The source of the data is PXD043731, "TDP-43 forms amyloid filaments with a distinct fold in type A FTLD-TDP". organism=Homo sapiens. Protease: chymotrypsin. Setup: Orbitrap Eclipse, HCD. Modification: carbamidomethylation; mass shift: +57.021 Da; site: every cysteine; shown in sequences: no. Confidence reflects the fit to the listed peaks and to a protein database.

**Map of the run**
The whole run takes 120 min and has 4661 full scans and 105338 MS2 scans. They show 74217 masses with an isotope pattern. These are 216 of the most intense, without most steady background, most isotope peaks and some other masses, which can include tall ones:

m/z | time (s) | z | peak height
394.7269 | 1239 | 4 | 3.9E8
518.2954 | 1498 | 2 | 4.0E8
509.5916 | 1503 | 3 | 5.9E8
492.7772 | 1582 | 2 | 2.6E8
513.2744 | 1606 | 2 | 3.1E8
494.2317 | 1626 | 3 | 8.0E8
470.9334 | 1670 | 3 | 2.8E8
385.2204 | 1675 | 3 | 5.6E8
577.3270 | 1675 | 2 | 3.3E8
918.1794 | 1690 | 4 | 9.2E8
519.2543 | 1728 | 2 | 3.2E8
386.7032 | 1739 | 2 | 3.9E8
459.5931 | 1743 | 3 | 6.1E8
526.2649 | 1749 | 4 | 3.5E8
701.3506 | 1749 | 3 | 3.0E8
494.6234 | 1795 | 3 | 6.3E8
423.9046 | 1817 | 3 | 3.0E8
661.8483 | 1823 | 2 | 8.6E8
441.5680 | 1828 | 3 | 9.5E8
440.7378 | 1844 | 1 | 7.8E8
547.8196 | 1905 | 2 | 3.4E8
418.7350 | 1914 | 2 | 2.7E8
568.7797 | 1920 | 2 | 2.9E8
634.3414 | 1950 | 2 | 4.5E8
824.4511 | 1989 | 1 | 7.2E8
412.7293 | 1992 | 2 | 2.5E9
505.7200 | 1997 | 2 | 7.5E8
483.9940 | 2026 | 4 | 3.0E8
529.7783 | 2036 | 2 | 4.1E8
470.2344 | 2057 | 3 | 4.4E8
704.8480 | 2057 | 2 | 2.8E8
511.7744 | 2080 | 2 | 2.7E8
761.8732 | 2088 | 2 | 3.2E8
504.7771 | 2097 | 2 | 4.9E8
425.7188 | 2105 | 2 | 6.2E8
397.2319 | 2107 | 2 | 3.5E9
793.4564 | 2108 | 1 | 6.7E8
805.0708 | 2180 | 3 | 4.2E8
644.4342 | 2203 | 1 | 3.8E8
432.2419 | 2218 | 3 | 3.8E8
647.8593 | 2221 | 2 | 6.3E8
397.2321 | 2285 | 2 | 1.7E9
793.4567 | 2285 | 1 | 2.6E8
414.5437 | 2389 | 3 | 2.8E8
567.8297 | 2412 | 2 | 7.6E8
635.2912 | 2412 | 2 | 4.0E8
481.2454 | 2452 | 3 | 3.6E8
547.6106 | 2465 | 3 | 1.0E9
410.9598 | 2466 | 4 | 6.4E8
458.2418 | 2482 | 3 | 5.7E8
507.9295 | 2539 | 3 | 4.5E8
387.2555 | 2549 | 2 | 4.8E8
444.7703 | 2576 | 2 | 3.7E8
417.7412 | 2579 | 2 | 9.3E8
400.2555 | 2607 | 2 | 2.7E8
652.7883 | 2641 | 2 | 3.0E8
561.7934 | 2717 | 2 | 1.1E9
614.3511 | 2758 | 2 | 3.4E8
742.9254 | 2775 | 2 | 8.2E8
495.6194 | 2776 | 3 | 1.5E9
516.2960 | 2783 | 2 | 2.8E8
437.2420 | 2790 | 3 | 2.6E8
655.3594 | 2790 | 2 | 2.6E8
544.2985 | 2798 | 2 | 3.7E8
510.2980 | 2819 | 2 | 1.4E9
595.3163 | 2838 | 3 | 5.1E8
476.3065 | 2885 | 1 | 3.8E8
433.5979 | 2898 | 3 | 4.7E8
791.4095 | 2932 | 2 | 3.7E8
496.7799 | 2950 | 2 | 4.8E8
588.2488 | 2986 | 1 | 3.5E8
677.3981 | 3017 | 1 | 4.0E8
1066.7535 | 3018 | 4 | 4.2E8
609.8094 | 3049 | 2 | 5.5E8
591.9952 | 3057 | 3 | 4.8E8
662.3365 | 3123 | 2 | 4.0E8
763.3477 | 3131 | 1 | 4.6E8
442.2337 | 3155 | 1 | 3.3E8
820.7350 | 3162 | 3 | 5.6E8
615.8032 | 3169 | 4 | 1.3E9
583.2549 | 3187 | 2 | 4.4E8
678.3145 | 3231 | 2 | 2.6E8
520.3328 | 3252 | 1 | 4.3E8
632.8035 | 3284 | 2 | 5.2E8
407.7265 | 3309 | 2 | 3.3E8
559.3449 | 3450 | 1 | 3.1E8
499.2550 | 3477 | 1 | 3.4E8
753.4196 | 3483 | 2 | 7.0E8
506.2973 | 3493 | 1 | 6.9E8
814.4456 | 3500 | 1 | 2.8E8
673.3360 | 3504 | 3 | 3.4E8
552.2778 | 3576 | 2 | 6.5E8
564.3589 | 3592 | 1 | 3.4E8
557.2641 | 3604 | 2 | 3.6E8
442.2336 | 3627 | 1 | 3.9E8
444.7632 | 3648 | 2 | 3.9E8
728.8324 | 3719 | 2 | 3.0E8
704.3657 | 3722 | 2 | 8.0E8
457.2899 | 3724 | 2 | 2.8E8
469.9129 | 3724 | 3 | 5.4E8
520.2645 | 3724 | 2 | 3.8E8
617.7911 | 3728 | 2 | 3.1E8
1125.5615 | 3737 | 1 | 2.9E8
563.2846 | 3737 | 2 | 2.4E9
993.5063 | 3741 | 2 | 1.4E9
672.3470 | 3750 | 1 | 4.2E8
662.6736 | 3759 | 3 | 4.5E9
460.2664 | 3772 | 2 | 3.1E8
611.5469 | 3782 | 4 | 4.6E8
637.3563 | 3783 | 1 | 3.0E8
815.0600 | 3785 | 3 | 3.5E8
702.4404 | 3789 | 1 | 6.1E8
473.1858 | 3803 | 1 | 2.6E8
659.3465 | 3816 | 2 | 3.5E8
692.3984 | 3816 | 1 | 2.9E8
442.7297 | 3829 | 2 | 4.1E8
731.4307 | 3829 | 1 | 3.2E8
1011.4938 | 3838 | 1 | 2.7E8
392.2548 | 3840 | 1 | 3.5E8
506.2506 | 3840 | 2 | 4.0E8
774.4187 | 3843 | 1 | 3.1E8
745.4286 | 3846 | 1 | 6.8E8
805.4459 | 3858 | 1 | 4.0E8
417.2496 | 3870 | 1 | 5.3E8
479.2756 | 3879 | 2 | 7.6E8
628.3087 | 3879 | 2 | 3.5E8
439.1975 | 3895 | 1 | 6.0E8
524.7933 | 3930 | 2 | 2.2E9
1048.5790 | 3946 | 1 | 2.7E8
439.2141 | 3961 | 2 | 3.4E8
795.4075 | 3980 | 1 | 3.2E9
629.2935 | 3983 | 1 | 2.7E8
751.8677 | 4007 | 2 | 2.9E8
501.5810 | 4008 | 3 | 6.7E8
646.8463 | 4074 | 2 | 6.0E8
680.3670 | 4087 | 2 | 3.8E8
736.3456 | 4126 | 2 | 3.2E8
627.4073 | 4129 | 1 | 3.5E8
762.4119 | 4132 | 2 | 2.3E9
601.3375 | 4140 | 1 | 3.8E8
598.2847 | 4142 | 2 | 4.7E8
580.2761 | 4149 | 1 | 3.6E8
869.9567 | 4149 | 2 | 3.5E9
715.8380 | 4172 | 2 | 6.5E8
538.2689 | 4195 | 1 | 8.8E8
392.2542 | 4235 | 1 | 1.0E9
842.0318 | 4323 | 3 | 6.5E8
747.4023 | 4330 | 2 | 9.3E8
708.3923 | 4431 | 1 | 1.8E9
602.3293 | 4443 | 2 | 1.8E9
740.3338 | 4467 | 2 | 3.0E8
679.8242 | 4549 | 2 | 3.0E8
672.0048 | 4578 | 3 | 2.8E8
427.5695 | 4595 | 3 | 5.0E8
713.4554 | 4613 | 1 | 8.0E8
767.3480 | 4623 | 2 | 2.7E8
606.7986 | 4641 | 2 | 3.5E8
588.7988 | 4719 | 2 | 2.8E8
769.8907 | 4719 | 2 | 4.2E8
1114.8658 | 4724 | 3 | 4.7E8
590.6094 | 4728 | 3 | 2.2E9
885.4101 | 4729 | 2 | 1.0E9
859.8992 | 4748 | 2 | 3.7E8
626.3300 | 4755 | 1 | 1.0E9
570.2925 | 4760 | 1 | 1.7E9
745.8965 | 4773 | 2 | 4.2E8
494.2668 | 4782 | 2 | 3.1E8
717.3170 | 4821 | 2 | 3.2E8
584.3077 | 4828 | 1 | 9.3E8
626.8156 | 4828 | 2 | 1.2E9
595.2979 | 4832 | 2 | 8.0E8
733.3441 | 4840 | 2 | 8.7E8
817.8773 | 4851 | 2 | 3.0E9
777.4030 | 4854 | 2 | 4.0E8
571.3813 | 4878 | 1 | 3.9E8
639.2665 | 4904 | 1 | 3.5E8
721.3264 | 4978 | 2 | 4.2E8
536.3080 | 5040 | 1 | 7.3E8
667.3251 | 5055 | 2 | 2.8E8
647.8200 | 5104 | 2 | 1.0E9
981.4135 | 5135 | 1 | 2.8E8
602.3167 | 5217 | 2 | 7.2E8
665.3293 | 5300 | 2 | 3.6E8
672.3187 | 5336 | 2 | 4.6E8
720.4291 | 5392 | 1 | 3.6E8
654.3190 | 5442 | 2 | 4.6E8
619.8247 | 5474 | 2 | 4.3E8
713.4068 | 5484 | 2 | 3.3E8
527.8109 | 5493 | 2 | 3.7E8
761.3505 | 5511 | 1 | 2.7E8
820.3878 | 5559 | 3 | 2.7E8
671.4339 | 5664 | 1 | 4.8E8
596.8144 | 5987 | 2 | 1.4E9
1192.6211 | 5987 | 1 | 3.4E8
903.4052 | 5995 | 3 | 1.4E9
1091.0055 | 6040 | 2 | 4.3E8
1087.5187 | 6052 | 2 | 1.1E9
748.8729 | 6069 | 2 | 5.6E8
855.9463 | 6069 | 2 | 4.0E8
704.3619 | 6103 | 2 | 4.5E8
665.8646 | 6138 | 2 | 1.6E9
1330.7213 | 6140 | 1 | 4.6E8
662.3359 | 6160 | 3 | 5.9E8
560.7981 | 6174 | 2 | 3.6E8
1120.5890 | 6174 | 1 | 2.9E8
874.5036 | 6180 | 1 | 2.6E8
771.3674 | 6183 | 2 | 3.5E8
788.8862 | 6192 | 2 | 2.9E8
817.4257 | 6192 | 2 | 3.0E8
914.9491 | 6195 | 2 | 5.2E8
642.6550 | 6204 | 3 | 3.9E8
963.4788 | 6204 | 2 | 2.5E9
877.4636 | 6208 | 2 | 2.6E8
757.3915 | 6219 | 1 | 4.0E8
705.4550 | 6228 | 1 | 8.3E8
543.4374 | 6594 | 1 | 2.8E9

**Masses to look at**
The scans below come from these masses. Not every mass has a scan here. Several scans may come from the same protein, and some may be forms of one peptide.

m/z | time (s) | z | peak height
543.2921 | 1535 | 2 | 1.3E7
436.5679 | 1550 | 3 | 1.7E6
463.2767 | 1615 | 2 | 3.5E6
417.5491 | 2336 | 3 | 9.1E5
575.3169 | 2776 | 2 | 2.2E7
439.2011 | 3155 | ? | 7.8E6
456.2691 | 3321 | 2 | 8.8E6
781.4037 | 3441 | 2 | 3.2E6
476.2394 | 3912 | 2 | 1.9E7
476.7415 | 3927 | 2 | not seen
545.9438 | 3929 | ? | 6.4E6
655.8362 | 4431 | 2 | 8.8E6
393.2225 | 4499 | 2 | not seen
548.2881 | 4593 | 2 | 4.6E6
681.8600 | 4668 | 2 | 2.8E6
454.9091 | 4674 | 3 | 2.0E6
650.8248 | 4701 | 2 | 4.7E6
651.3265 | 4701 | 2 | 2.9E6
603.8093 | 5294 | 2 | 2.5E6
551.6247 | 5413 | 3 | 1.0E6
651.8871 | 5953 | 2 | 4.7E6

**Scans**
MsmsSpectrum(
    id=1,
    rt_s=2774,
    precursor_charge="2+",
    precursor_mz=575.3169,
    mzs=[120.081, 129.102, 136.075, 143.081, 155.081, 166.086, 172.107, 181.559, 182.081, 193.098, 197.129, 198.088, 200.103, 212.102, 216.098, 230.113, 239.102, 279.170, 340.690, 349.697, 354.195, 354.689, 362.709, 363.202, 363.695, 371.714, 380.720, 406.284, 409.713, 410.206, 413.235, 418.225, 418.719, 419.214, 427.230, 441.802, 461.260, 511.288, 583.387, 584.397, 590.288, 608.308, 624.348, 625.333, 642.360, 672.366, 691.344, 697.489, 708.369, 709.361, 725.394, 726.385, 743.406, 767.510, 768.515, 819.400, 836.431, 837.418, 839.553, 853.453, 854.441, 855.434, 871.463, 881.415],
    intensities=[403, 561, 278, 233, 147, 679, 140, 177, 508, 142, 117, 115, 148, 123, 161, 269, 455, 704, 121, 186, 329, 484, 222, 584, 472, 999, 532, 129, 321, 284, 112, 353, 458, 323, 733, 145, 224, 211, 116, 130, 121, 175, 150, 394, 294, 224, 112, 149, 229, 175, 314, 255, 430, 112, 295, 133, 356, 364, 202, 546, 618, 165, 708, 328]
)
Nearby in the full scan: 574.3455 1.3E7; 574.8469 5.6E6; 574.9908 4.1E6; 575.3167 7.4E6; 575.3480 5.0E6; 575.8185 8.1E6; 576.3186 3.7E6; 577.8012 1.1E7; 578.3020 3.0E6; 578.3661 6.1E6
Proposed sequence: QAKVTNTQIF
Confidence in the match: 99%
From: Auxilin (DNAJC6, O75061)
Marked peaks:
120.081  immonium F
166.086  y_1
172.107  a_2
200.103  b_2
279.170  y_2
363.202  b_7-H2O²⁺
363.695  b_7-NH3²⁺
427.230  b_8-H2O²⁺
511.288  y_9²⁺
624.348  b_6-H2O
625.333  b_6-NH3
642.360  b_6
725.394  b_7-H2O
726.385  b_7-NH3
743.406  b_7
853.453  b_8-H2O
854.441  b_8-NH3
871.463  b_8

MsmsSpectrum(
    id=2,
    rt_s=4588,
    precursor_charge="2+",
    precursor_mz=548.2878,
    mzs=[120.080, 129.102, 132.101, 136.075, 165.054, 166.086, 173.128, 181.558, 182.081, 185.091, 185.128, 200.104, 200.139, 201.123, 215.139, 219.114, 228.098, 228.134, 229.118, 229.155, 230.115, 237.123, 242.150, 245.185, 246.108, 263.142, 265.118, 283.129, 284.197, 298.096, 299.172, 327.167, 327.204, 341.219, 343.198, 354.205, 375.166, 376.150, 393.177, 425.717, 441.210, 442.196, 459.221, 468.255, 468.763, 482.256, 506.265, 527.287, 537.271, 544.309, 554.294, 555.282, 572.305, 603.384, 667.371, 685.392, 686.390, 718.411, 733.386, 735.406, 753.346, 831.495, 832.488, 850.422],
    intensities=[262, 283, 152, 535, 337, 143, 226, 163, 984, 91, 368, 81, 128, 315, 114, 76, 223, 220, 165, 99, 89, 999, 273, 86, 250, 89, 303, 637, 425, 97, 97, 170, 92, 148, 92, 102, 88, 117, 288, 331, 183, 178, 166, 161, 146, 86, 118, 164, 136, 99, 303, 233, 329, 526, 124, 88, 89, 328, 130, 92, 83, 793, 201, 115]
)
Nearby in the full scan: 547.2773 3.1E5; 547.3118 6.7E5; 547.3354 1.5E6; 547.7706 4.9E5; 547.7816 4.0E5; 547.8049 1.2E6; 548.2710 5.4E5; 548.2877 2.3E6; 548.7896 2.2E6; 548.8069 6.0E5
Proposed sequence: SGTVNILQTY
Confidence in the match: 99%
From: Neuronal membrane glycoprotein M6-a (GPM6A, P51674)
Marked peaks:
136.075  immonium Y
182.081  y_1
228.098  b_3-H2O
246.108  b_3
265.118  y_2-H2O
283.129  y_2
327.167  b_4-H2O
327.204  int VNI
341.219  int NIL
343.198  int LQT
393.177  y_3-H2O
441.210  b_5-H2O
442.196  b_5-NH3
459.221  b_5
506.265  y_4-H2O
544.309  a_6
554.294  b_6-H2O
555.282  b_6-NH3
572.305  b_6
685.392  b_7
733.386  y_6-H2O

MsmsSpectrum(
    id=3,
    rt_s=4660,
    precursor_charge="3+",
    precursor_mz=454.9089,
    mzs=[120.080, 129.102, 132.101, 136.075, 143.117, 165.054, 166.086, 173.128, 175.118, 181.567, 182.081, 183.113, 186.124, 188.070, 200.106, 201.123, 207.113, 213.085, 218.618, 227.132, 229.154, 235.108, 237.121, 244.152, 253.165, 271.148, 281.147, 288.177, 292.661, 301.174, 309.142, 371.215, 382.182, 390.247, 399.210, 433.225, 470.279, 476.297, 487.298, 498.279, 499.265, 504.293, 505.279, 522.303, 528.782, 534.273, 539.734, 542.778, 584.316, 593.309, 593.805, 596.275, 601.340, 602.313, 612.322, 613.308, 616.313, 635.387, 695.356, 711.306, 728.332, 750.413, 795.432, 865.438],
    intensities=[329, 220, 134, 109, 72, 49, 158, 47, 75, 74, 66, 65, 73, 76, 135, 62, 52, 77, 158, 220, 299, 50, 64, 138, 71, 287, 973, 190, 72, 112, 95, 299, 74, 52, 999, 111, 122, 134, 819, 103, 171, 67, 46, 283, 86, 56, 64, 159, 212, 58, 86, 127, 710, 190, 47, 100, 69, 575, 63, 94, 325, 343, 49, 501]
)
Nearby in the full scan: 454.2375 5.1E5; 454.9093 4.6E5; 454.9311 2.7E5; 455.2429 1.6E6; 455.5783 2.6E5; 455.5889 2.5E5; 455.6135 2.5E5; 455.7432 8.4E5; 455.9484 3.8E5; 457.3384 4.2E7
Proposed sequence: RNQVDDIRSFL
Confidence in the match: 99%
From: Auxilin (DNAJC6, O75061)
Marked peaks:
120.080  immonium F
132.101  y_1
200.106  b_3²⁺
207.113  int SF-CO
235.108  int SF
271.148  b_2
371.215  a_3
382.182  b_3-NH3
399.210  b_3
433.225  y_7²⁺
470.279  a_4
498.279  b_4
499.265  b_8²⁺
504.293  y_4-H2O
505.279  y_4-NH3
522.303  y_4
542.778  b_9²⁺
596.275  b_5-NH3
613.308  b_5
616.313  b_10²⁺
635.387  y_5
711.306  b_6-NH3
728.332  b_6
750.413  y_6
865.438  y_7

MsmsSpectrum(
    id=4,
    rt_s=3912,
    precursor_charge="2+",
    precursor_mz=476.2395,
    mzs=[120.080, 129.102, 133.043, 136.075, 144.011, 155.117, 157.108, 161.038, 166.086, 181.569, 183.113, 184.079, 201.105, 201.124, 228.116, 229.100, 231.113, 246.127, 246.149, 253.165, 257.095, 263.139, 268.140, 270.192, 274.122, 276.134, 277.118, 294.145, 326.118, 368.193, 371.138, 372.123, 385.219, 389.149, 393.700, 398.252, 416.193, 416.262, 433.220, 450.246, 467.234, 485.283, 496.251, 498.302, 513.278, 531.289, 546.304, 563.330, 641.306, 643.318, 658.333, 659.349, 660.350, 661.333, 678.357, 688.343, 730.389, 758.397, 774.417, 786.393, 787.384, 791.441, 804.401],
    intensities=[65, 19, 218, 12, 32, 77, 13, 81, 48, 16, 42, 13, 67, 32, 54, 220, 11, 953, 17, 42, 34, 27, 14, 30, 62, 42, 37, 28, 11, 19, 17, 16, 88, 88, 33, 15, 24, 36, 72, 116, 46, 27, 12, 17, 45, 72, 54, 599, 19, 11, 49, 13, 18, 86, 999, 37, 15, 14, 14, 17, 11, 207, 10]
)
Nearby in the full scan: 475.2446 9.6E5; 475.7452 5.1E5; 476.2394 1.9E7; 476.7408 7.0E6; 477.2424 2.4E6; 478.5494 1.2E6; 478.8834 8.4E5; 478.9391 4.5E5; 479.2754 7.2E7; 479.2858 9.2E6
Proposed sequence: CLDLRQF
Confidence in the match: 99%
From: Neuronal membrane glycoprotein M6-a (GPM6A, P51674)
Marked peaks:
120.080  immonium F
133.043  a_1
166.086  y_1
246.127  a_2
270.192  int LR
274.122  b_2
276.134  y_2-H2O
277.118  y_2-NH3
294.145  y_2
371.138  b_3-H2O
385.219  int DLR
389.149  b_3
393.700  b_6²⁺
398.252  int LRQ
433.220  y_3-NH3
450.246  y_3
467.234  precursor-H2O²⁺
498.302  int LDLR
513.278  int DLRQ
546.304  y_4-NH3
563.330  y_4
641.306  b_5-NH3
658.333  b_5
660.350  y_5-H2O
661.333  y_5-NH3
678.357  y_5
758.397  a_6
774.417  y_6-NH3
786.393  b_6
791.441  y_6

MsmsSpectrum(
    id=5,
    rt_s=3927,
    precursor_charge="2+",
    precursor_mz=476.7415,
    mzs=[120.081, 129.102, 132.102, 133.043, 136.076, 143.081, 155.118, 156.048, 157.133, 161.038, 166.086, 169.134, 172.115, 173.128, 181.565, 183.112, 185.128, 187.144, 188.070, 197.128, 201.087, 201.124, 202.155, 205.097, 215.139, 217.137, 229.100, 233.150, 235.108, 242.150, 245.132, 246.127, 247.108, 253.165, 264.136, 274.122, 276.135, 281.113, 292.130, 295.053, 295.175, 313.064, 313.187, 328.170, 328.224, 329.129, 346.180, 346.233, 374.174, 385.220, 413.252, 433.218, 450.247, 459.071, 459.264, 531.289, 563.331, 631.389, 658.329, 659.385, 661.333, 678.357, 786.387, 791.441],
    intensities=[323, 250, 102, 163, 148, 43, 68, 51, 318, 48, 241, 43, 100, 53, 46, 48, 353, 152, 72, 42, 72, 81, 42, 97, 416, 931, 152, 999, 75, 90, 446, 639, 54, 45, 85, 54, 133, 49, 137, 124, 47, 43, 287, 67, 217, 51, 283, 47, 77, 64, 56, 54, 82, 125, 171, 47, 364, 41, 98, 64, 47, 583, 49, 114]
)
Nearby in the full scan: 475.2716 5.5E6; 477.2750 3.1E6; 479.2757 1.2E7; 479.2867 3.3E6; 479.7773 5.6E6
Proposed sequence: CLDLRQF picked at isotope +1
Confidence in the match: 99%
From: Neuronal membrane glycoprotein M6-a (GPM6A, P51674)
Marked peaks:
120.081  immonium F
133.043  a_1
166.086  y_1
246.127  a_2
274.122  b_2
276.135  y_2-H2O
385.220  int DLR
433.218  y_3-NH3
450.247  y_3
563.331  y_4
658.329  b_5
661.333  y_5-NH3
678.357  y_5
786.387  b_6
791.441  y_6

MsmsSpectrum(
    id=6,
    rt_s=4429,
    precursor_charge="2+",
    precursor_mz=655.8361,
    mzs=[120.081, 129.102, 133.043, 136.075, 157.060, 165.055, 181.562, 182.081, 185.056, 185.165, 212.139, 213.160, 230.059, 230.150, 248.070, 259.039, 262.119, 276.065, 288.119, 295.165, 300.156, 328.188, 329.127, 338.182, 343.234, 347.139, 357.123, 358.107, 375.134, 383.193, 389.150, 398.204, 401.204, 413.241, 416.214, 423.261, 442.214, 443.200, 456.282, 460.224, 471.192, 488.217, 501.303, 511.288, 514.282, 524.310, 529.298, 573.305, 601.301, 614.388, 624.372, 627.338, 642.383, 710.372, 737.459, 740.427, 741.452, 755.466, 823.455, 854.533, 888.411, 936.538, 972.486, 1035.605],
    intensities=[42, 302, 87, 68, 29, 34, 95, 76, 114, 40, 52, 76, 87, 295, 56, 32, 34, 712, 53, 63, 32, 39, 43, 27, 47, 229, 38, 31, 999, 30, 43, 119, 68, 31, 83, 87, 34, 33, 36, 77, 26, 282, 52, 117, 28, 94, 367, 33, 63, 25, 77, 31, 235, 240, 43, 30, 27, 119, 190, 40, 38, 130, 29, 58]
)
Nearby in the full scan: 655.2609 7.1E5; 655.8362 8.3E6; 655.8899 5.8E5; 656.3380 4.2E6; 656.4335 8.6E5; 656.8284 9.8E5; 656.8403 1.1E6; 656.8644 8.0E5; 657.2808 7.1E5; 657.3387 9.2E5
Proposed sequence: CDVLIGETKIY
Confidence in the match: 99%
From: Auxilin (DNAJC6, O75061)
Marked peaks:
133.043  a_1
136.075  immonium Y
182.081  y_1
185.165  int VL-CO
212.139  int TK-H2O
213.160  int VL
230.150  int TK
248.070  a_2
276.065  b_2
288.119  int GET
295.165  y_2
300.156  int IGE
328.188  int DVL
343.234  int TKI
347.139  a_3
357.123  b_3-H2O
375.134  b_3
401.204  int IGET
413.241  int LIGE
416.214  int GETK
423.261  y_3
460.224  a_4
488.217  b_4
524.310  y_4
573.305  a_5
601.301  b_5
710.372  y_6
823.455  y_7
888.411  b_8
936.538  y_8
1035.605  y_9

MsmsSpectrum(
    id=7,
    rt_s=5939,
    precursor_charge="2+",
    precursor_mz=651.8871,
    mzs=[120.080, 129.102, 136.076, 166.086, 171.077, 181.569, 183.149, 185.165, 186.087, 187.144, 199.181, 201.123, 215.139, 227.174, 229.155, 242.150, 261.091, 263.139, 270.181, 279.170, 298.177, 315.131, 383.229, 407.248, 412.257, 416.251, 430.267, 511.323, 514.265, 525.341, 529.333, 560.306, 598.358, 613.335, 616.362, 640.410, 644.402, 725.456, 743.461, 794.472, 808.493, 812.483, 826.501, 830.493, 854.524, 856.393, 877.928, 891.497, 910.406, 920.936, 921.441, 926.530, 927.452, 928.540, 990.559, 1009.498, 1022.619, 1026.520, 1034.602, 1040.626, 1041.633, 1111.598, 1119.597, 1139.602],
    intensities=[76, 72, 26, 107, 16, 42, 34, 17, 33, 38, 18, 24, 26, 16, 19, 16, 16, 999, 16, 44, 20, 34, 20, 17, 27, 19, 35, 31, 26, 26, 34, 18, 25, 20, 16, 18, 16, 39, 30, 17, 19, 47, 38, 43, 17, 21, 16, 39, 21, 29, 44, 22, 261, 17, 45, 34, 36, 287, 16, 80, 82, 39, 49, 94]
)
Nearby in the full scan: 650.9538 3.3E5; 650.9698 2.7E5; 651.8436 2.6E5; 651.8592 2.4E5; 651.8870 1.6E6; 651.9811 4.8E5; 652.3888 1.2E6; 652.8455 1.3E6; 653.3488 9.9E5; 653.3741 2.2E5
Proposed sequence: TIKSITVSPIPF
Confidence in the match: 99%
From: Auxilin (DNAJC6, O75061)
Marked peaks:
120.080  immonium F
166.086  y_1
187.144  a_2
201.123  int SI
215.139  b_2
263.139  y_2
298.177  int SPI
412.257  b_4-H2O
430.267  b_4
525.341  b_5-H2O
560.306  y_5
644.402  b_6
725.456  b_7-H2O
743.461  b_7
812.483  b_8-H2O
830.493  b_8
1022.619  b_10-H2O
1040.626  b_10
1041.633  b_10+i

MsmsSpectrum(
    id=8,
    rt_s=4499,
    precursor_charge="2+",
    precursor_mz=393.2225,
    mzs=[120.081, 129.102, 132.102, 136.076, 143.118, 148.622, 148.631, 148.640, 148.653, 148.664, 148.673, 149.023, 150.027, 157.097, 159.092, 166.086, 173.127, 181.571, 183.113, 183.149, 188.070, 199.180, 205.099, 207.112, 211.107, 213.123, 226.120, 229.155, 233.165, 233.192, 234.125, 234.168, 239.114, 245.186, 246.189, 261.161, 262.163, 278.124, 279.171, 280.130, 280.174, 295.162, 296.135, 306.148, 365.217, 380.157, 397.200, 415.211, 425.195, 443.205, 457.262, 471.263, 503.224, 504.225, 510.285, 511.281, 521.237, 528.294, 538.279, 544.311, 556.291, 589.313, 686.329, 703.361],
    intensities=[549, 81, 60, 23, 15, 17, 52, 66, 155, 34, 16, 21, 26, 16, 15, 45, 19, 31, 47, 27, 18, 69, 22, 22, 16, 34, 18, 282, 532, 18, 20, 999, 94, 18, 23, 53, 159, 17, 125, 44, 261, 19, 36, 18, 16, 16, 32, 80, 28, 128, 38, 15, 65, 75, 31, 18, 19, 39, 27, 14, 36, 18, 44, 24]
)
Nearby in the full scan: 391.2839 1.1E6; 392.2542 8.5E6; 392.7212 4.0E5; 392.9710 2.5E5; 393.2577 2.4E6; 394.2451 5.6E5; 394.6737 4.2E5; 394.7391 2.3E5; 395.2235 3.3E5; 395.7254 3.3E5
Proposed sequence: HTGFIPL picked at isotope +1
Confidence in the match: 99%
From: Auxilin (DNAJC6, O75061)
Marked peaks:
120.081  immonium F
132.102  y_1
229.155  y_2
239.114  b_2
278.124  b_3-H2O
296.135  b_3
415.211  a_4
425.195  b_4-H2O
443.205  b_4
528.294  a_5
538.279  b_5-H2O
556.291  b_5

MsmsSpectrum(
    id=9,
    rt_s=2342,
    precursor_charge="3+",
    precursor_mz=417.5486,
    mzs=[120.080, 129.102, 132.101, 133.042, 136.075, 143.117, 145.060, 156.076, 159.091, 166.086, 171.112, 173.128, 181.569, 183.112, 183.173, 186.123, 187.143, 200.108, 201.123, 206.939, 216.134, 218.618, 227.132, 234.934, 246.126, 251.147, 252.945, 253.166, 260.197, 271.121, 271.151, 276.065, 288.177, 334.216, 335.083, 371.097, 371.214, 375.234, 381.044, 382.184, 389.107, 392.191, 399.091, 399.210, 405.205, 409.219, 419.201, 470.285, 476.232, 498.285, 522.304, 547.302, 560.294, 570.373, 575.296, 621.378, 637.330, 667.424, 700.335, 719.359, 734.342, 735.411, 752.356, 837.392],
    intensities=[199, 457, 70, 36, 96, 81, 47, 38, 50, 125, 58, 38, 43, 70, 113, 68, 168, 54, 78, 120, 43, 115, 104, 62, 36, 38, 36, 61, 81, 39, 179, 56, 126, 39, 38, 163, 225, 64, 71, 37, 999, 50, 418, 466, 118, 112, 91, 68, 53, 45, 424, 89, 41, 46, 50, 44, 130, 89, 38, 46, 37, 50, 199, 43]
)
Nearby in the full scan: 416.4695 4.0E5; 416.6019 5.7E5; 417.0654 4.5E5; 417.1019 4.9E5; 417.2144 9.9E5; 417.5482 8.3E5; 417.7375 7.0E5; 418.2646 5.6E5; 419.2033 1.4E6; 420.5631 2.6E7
Proposed sequence: RNQVDDIRSF picked at isotope +1
Confidence in the match: 99%
From: Auxilin (DNAJC6, O75061)
Marked peaks:
120.080  immonium F
166.086  y_1
200.108  b_3²⁺
271.151  b_2
371.214  a_3
382.184  b_3-NH3
392.191  y_3-NH3
399.210  b_3
409.219  y_3
522.304  y_4
637.330  y_5
734.342  y_6-H2O
752.356  y_6

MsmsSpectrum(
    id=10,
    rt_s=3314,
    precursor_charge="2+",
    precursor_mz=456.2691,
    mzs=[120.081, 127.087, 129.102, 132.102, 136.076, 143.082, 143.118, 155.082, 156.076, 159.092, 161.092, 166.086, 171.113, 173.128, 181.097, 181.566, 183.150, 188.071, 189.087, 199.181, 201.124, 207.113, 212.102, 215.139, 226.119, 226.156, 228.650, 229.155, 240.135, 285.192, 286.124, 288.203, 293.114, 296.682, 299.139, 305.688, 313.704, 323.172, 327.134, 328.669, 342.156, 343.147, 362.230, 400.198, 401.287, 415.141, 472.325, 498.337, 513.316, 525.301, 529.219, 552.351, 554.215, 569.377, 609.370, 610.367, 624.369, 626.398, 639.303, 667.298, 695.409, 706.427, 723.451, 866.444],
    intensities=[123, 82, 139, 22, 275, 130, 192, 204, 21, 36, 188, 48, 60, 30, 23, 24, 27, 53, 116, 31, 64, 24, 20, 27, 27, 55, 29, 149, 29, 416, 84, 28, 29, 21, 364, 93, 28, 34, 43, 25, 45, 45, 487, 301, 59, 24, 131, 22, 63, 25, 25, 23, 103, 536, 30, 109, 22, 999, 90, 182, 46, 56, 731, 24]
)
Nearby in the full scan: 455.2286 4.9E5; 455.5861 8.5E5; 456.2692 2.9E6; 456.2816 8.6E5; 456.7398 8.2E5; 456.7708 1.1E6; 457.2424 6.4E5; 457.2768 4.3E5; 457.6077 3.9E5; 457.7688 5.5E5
Proposed sequence: STPGPAIRL
Confidence in the match: 99%
From: Auxilin (DNAJC6, O75061)
Marked peaks:
127.087  int PG-CO
132.102  y_1
155.082  int PG
161.092  a_2
189.087  b_2
226.119  int GPA
285.192  y_5²⁺
288.203  y_2
313.704  y_6²⁺
323.172  int PGPA
362.230  y_7²⁺
401.287  y_3
472.325  y_4
552.351  y_5-NH3
569.377  y_5
609.370  y_6-NH3
626.398  y_6
706.427  y_7-NH3
723.451  y_7

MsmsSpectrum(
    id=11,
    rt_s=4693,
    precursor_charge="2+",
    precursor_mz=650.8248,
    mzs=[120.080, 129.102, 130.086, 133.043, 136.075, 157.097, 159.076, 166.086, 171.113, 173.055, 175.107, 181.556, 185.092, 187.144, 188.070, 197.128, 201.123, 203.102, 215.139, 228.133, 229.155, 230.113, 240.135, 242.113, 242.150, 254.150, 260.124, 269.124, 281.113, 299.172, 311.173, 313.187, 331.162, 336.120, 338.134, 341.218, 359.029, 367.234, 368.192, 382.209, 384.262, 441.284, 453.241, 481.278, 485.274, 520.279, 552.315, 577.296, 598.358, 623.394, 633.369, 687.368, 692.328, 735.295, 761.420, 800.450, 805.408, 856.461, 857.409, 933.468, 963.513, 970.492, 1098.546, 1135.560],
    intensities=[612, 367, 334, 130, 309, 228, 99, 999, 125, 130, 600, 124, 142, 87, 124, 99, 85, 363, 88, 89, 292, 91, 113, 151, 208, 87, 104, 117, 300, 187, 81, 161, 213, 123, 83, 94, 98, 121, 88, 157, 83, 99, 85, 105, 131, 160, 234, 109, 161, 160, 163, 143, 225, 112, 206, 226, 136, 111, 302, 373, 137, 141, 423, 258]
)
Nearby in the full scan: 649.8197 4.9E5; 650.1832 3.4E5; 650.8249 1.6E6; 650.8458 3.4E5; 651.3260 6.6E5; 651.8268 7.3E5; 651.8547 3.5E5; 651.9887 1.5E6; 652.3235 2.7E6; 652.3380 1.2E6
Proposed sequence: TTGAIKDLYGDF
Confidence in the match: 99%
From: Neuronal membrane glycoprotein M6-a (GPM6A, P51674)
Marked peaks:
120.080  immonium F
136.075  immonium Y
159.076  int TG
166.086  y_1
173.055  int GD
175.107  a_2
185.092  b_2-H2O
203.102  b_2
230.113  int TGA
242.113  b_3-H2O
242.150  int GAI
260.124  b_3
281.113  y_2
331.162  b_4
336.120  int YGD
338.134  y_3
520.279  int KDLY
687.368  b_7
800.450  b_8
857.409  y_7
963.513  b_9
970.492  y_8
1098.546  y_10
1135.560  b_11

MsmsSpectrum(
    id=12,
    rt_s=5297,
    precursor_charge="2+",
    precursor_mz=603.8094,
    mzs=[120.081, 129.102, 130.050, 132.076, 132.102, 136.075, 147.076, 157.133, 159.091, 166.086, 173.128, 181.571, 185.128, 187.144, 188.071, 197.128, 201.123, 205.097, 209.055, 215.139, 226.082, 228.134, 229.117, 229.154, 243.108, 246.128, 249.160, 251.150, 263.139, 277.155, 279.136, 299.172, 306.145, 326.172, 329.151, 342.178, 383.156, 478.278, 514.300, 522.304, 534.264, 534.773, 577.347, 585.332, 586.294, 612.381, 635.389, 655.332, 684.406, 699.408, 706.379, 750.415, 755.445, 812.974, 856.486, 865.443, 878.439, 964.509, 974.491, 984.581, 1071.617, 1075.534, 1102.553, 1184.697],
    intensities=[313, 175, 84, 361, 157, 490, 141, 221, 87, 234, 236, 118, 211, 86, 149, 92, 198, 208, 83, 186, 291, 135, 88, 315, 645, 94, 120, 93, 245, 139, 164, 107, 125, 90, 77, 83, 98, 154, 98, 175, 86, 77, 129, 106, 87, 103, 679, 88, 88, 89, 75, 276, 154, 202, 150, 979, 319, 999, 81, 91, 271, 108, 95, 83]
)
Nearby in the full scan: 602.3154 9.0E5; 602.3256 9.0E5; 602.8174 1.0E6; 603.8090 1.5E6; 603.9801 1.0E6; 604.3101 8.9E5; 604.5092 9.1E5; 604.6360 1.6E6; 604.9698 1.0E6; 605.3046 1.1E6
Relative to scan 3, the neutral mass is about 156.10 Da lighter. Recurring here: that scan's y_1, y_4, y_5, y_6 and y_7. Shifted by that mass: scan 3's b_3 to 243.108 (b_2 here), b_4 to 342.178 (b_3 here).
Proposed sequence: NQVDDIRSFL
Confidence in the match: 99%
From: Auxilin (DNAJC6, O75061)
Marked peaks:
120.081  immonium F
132.102  y_1
226.082  b_2-NH3
243.108  b_2
342.178  b_3
522.304  y_4
635.389  y_5
750.415  y_6
865.443  y_7
964.509  y_8

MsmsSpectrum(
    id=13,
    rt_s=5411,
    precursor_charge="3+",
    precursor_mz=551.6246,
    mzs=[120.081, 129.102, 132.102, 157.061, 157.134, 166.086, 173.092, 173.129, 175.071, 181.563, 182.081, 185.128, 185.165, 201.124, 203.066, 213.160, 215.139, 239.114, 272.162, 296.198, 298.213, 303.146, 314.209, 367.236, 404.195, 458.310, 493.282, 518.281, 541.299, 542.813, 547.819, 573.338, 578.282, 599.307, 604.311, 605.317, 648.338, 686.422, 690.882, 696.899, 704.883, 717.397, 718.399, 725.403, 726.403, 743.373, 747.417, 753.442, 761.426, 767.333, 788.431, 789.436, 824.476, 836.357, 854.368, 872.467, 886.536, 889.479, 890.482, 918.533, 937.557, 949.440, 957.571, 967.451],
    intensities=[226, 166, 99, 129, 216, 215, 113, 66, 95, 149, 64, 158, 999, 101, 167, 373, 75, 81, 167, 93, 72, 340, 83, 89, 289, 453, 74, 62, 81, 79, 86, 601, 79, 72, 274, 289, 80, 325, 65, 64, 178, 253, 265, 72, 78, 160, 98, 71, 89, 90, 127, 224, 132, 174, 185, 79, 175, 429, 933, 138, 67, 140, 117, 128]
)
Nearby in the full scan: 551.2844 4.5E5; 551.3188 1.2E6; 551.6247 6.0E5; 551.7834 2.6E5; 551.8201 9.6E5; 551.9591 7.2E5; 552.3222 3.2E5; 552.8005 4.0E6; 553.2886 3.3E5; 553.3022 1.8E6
Proposed sequence: SDELNHASIIDGIRL
Confidence in the match: 99%
From: 2-amino-3-ketobutyrate coenzyme A ligase, mitochondrial (GCAT, O75600)
Marked peaks:
132.102  y_1
175.071  a_2
203.066  b_2
272.162  int ASI
296.198  int SII-H2O
314.209  int SII
458.310  y_4
547.819  y_10²⁺
573.338  y_5
686.422  y_6
717.397  y_13-NH3²⁺
767.333  b_7
836.357  b_8-H2O
854.368  b_8
886.536  y_8
949.440  b_9-H2O
957.571  y_9
967.451  b_9

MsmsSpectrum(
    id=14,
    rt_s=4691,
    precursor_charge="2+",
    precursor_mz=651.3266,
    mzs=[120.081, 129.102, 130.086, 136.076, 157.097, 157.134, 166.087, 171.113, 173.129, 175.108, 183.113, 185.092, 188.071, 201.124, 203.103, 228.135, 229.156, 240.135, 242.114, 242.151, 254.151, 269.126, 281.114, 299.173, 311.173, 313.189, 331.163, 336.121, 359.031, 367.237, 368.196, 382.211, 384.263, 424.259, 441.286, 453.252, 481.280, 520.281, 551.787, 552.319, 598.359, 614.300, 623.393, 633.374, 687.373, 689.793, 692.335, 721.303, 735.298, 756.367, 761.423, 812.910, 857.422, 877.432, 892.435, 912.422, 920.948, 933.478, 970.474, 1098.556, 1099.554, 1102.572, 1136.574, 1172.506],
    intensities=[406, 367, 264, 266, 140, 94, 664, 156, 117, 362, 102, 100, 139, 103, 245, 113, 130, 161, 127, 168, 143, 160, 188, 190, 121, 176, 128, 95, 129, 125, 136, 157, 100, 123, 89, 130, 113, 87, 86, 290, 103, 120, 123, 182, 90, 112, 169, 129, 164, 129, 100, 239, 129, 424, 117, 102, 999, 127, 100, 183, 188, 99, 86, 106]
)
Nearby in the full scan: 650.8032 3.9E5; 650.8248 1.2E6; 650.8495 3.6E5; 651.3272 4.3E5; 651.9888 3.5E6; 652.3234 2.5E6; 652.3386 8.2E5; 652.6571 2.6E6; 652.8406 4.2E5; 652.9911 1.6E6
Proposed sequence: TTGAIKDLYGDF picked at isotope +1
Confidence in the match: 90%
From: Neuronal membrane glycoprotein M6-a (GPM6A, P51674)
Marked peaks:
120.081  immonium F
136.076  immonium Y
166.087  y_1
175.108  a_2
185.092  b_2-H2O
203.103  b_2
242.114  b_3-H2O
242.151  int GAI
281.114  y_2
331.163  b_4
336.121  int YGD
520.281  int KDLY
687.373  b_7
970.474  y_8
1098.556  y_10
1099.554  y_10+i

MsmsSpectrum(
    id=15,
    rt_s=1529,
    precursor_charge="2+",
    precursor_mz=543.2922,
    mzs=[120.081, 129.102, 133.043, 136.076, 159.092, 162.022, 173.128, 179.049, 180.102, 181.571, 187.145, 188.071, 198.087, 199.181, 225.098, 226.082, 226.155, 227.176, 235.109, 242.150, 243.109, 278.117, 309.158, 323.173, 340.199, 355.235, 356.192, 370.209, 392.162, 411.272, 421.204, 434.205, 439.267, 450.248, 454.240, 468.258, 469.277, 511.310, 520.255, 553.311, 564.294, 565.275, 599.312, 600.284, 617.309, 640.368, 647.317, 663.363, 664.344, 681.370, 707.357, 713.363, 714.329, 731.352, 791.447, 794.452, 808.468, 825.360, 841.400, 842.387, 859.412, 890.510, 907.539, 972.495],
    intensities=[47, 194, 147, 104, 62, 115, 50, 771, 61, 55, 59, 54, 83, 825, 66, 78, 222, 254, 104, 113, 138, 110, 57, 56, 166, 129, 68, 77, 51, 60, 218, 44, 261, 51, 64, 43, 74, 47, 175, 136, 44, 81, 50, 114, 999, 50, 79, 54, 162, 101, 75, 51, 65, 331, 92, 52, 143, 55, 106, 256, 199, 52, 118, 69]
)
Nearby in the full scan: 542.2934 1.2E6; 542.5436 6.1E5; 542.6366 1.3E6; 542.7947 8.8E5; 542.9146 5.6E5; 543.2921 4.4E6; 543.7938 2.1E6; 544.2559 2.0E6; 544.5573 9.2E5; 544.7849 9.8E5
Proposed sequence: LLQNPKNVC
Confidence in the match: 99%
From: Auxilin (DNAJC6, O75061)
Marked peaks:
133.043  immonium C(cam)
179.049  y_1
199.181  a_2
226.155  int PK
227.176  b_2
242.150  int LQ
243.109  int QN
278.117  y_2
309.158  y_5²⁺
340.199  int NPK
355.235  b_3
356.192  int LQN
392.162  y_3
439.267  int PKNV
454.240  int NPKN
468.258  int QNPK
469.277  b_4
520.255  y_4
600.284  y_5-NH3
617.309  y_5
714.329  y_6-NH3
731.352  y_6
791.447  b_7-NH3
808.468  b_7
842.387  y_7-NH3
859.412  y_7
890.510  b_8-NH3
907.539  b_8
972.495  y_8

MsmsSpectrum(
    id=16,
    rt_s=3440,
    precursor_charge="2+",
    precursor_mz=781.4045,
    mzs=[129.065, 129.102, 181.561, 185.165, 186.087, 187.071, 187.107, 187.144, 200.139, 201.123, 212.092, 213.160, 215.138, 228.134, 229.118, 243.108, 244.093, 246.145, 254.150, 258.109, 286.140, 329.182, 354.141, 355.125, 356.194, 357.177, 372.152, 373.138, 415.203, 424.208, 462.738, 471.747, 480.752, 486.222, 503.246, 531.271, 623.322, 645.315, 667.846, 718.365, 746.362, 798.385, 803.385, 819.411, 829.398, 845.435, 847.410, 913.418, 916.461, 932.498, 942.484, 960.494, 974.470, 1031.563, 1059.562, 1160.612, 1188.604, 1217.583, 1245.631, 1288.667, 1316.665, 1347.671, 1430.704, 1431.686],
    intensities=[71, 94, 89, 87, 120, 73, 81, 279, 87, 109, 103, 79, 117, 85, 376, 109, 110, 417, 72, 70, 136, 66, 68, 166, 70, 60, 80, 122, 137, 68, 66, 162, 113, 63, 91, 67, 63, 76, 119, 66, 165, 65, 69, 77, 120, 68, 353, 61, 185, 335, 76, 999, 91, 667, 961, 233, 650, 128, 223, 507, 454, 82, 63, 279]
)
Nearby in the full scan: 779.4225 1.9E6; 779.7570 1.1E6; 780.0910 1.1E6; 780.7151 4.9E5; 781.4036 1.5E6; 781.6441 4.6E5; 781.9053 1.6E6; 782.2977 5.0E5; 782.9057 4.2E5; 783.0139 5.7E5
Proposed sequence: TICRNTTLVEGANL
Confidence in the match: 99%
From: Neuronal membrane glycoprotein M6-a (GPM6A, P51674)
Marked peaks:
129.065  int GA
185.165  int LV-CO
186.087  int AN
187.071  int EG
187.144  a_2
213.160  int LV
215.138  b_2
228.134  y_2-H2O
229.118  y_2-NH3
243.108  int GAN
246.145  y_2
258.109  int EGA
286.140  int VEG
356.194  y_4-H2O
357.177  y_4-NH3
372.152  int EGAN
415.203  b_7-H2O²⁺
424.208  b_7²⁺
471.747  b_8-H2O²⁺
480.752  b_8²⁺
486.222  y_5-NH3
503.246  y_5
531.271  b_4
623.322  b_11²⁺
645.315  b_5
718.365  a_6
746.362  b_6
819.411  a_7
829.398  b_7-H2O
847.410  b_7
932.498  a_8
942.484  b_8-H2O
960.494  b_8
1031.563  a_9
1059.562  b_9
1160.612  a_10
1188.604  b_10
1245.631  b_11
1288.667  a_12
1316.665  b_12
1347.671  y_12
1430.704  b_13

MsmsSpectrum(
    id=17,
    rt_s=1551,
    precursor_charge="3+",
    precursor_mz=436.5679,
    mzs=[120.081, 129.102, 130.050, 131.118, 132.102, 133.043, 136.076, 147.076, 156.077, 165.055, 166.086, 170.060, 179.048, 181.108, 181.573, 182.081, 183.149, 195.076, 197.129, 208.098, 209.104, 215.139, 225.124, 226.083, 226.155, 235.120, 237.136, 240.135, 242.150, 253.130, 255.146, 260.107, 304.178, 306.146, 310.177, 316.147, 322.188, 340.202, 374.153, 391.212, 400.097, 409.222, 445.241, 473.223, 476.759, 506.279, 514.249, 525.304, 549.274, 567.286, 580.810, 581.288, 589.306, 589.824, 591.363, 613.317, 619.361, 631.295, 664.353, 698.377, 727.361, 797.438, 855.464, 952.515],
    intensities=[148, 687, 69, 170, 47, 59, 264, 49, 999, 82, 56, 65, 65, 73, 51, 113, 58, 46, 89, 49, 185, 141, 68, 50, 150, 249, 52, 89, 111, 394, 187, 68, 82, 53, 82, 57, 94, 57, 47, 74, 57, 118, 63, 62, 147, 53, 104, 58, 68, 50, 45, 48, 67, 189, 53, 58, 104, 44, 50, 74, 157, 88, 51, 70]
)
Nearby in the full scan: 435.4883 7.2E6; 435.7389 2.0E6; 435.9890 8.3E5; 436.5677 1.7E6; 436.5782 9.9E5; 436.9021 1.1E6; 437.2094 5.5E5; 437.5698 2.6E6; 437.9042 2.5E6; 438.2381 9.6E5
Proposed sequence: LQNPKNVCVVH
Confidence in the match: 99%
From: Auxilin (DNAJC6, O75061)
Marked peaks:
133.043  immonium C(cam)
156.077  y_1
225.124  b_2-NH3
237.136  y_2-H2O
242.150  b_2
255.146  y_2
340.202  int NPK
374.153  int NVC
473.223  int NVCV
476.759  y_8²⁺
514.249  y_4
589.306  y_10-NH3²⁺
613.317  y_5
727.361  y_6
855.464  y_7
952.515  y_8

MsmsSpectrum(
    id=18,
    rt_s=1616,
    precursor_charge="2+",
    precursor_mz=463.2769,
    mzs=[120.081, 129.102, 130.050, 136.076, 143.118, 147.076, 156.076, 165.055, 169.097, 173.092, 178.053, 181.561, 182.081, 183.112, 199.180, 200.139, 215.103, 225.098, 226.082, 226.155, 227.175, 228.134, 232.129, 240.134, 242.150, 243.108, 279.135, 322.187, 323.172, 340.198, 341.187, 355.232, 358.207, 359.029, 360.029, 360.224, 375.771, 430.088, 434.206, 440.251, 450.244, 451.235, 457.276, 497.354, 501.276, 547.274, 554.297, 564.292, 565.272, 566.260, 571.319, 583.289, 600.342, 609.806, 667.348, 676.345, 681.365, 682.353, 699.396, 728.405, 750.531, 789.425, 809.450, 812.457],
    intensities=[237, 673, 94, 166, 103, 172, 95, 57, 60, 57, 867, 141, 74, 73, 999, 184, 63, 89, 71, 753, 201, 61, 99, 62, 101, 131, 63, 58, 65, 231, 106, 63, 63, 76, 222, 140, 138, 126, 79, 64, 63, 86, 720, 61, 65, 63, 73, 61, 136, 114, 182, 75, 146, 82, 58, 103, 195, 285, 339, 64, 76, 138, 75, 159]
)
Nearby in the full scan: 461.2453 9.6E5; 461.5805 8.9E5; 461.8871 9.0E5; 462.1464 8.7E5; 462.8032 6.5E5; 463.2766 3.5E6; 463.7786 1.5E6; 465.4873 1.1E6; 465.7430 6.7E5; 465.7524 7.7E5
Against scan 15, the neutral mass is about 160.03 Da lighter. Shared peaks include scan 15's b_2 and b_3. Moved by the same mass: that scan's y_3 to 232.129 (y_2 here), y_4 to 360.224 (y_3 here), y_5 to 457.276 (y_4 here), y_6 to 571.319 (y_5 here), y_8 to 812.457 (y_7 here).
Proposed sequence: LLQNPKNV
Confidence in the match: 99%
From: Auxilin (DNAJC6, O75061)
Marked peaks:
199.180  a_2
215.103  y_2-NH3
227.175  b_2
232.129  y_2
340.198  int NPK
355.232  b_3
360.224  y_3
440.251  y_4-NH3
457.276  y_4
554.297  y_5-NH3
571.319  y_5
682.353  y_6-NH3
812.457  y_7

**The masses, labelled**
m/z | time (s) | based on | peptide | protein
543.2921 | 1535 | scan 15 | LLQNPKNVC | DNAJC6
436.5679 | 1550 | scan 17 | LQNPKNVCVVH | DNAJC6
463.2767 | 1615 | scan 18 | LLQNPKNV | DNAJC6
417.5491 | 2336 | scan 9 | RNQVDDIRSF picked at isotope +1 | DNAJC6
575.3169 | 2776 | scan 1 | QAKVTNTQIF | DNAJC6
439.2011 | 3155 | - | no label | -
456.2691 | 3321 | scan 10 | STPGPAIRL | DNAJC6
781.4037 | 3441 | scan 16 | TICRNTTLVEGANL | GPM6A
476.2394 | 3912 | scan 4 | CLDLRQF | GPM6A
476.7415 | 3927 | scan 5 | CLDLRQF picked at isotope +1 | GPM6A
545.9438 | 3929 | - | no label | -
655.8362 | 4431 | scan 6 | CDVLIGETKIY | DNAJC6
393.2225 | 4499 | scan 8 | HTGFIPL picked at isotope +1 | DNAJC6
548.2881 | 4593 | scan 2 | SGTVNILQTY | GPM6A
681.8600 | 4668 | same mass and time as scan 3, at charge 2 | RNQVDDIRSFL | DNAJC6
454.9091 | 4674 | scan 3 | RNQVDDIRSFL | DNAJC6
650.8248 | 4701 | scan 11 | TTGAIKDLYGDF | GPM6A
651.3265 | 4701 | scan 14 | TTGAIKDLYGDF picked at isotope +1 | GPM6A
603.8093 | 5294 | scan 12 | NQVDDIRSFL | DNAJC6
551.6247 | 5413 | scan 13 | SDELNHASIIDGIRL | GCAT
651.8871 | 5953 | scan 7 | TIKSITVSPIPF | DNAJC6

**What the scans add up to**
- Scans 1, 3, 6, 7, 8, 9, 10, 12, 15, 17 and 18: 11 peptides of Auxilin (DNAJC6, O75061). These scans cover residues 88-98, 152-163, 186-194, 232-243, 255-265, 312-321 and 326-332 of its 913 residues.
- Scans 2, 4, 5, 11, 14 and 16: 4 peptides of Neuronal membrane glycoprotein M6-a (GPM6A, P51674). These scans cover residues 52-61, 106-117 and 160-180 of its 278 residues.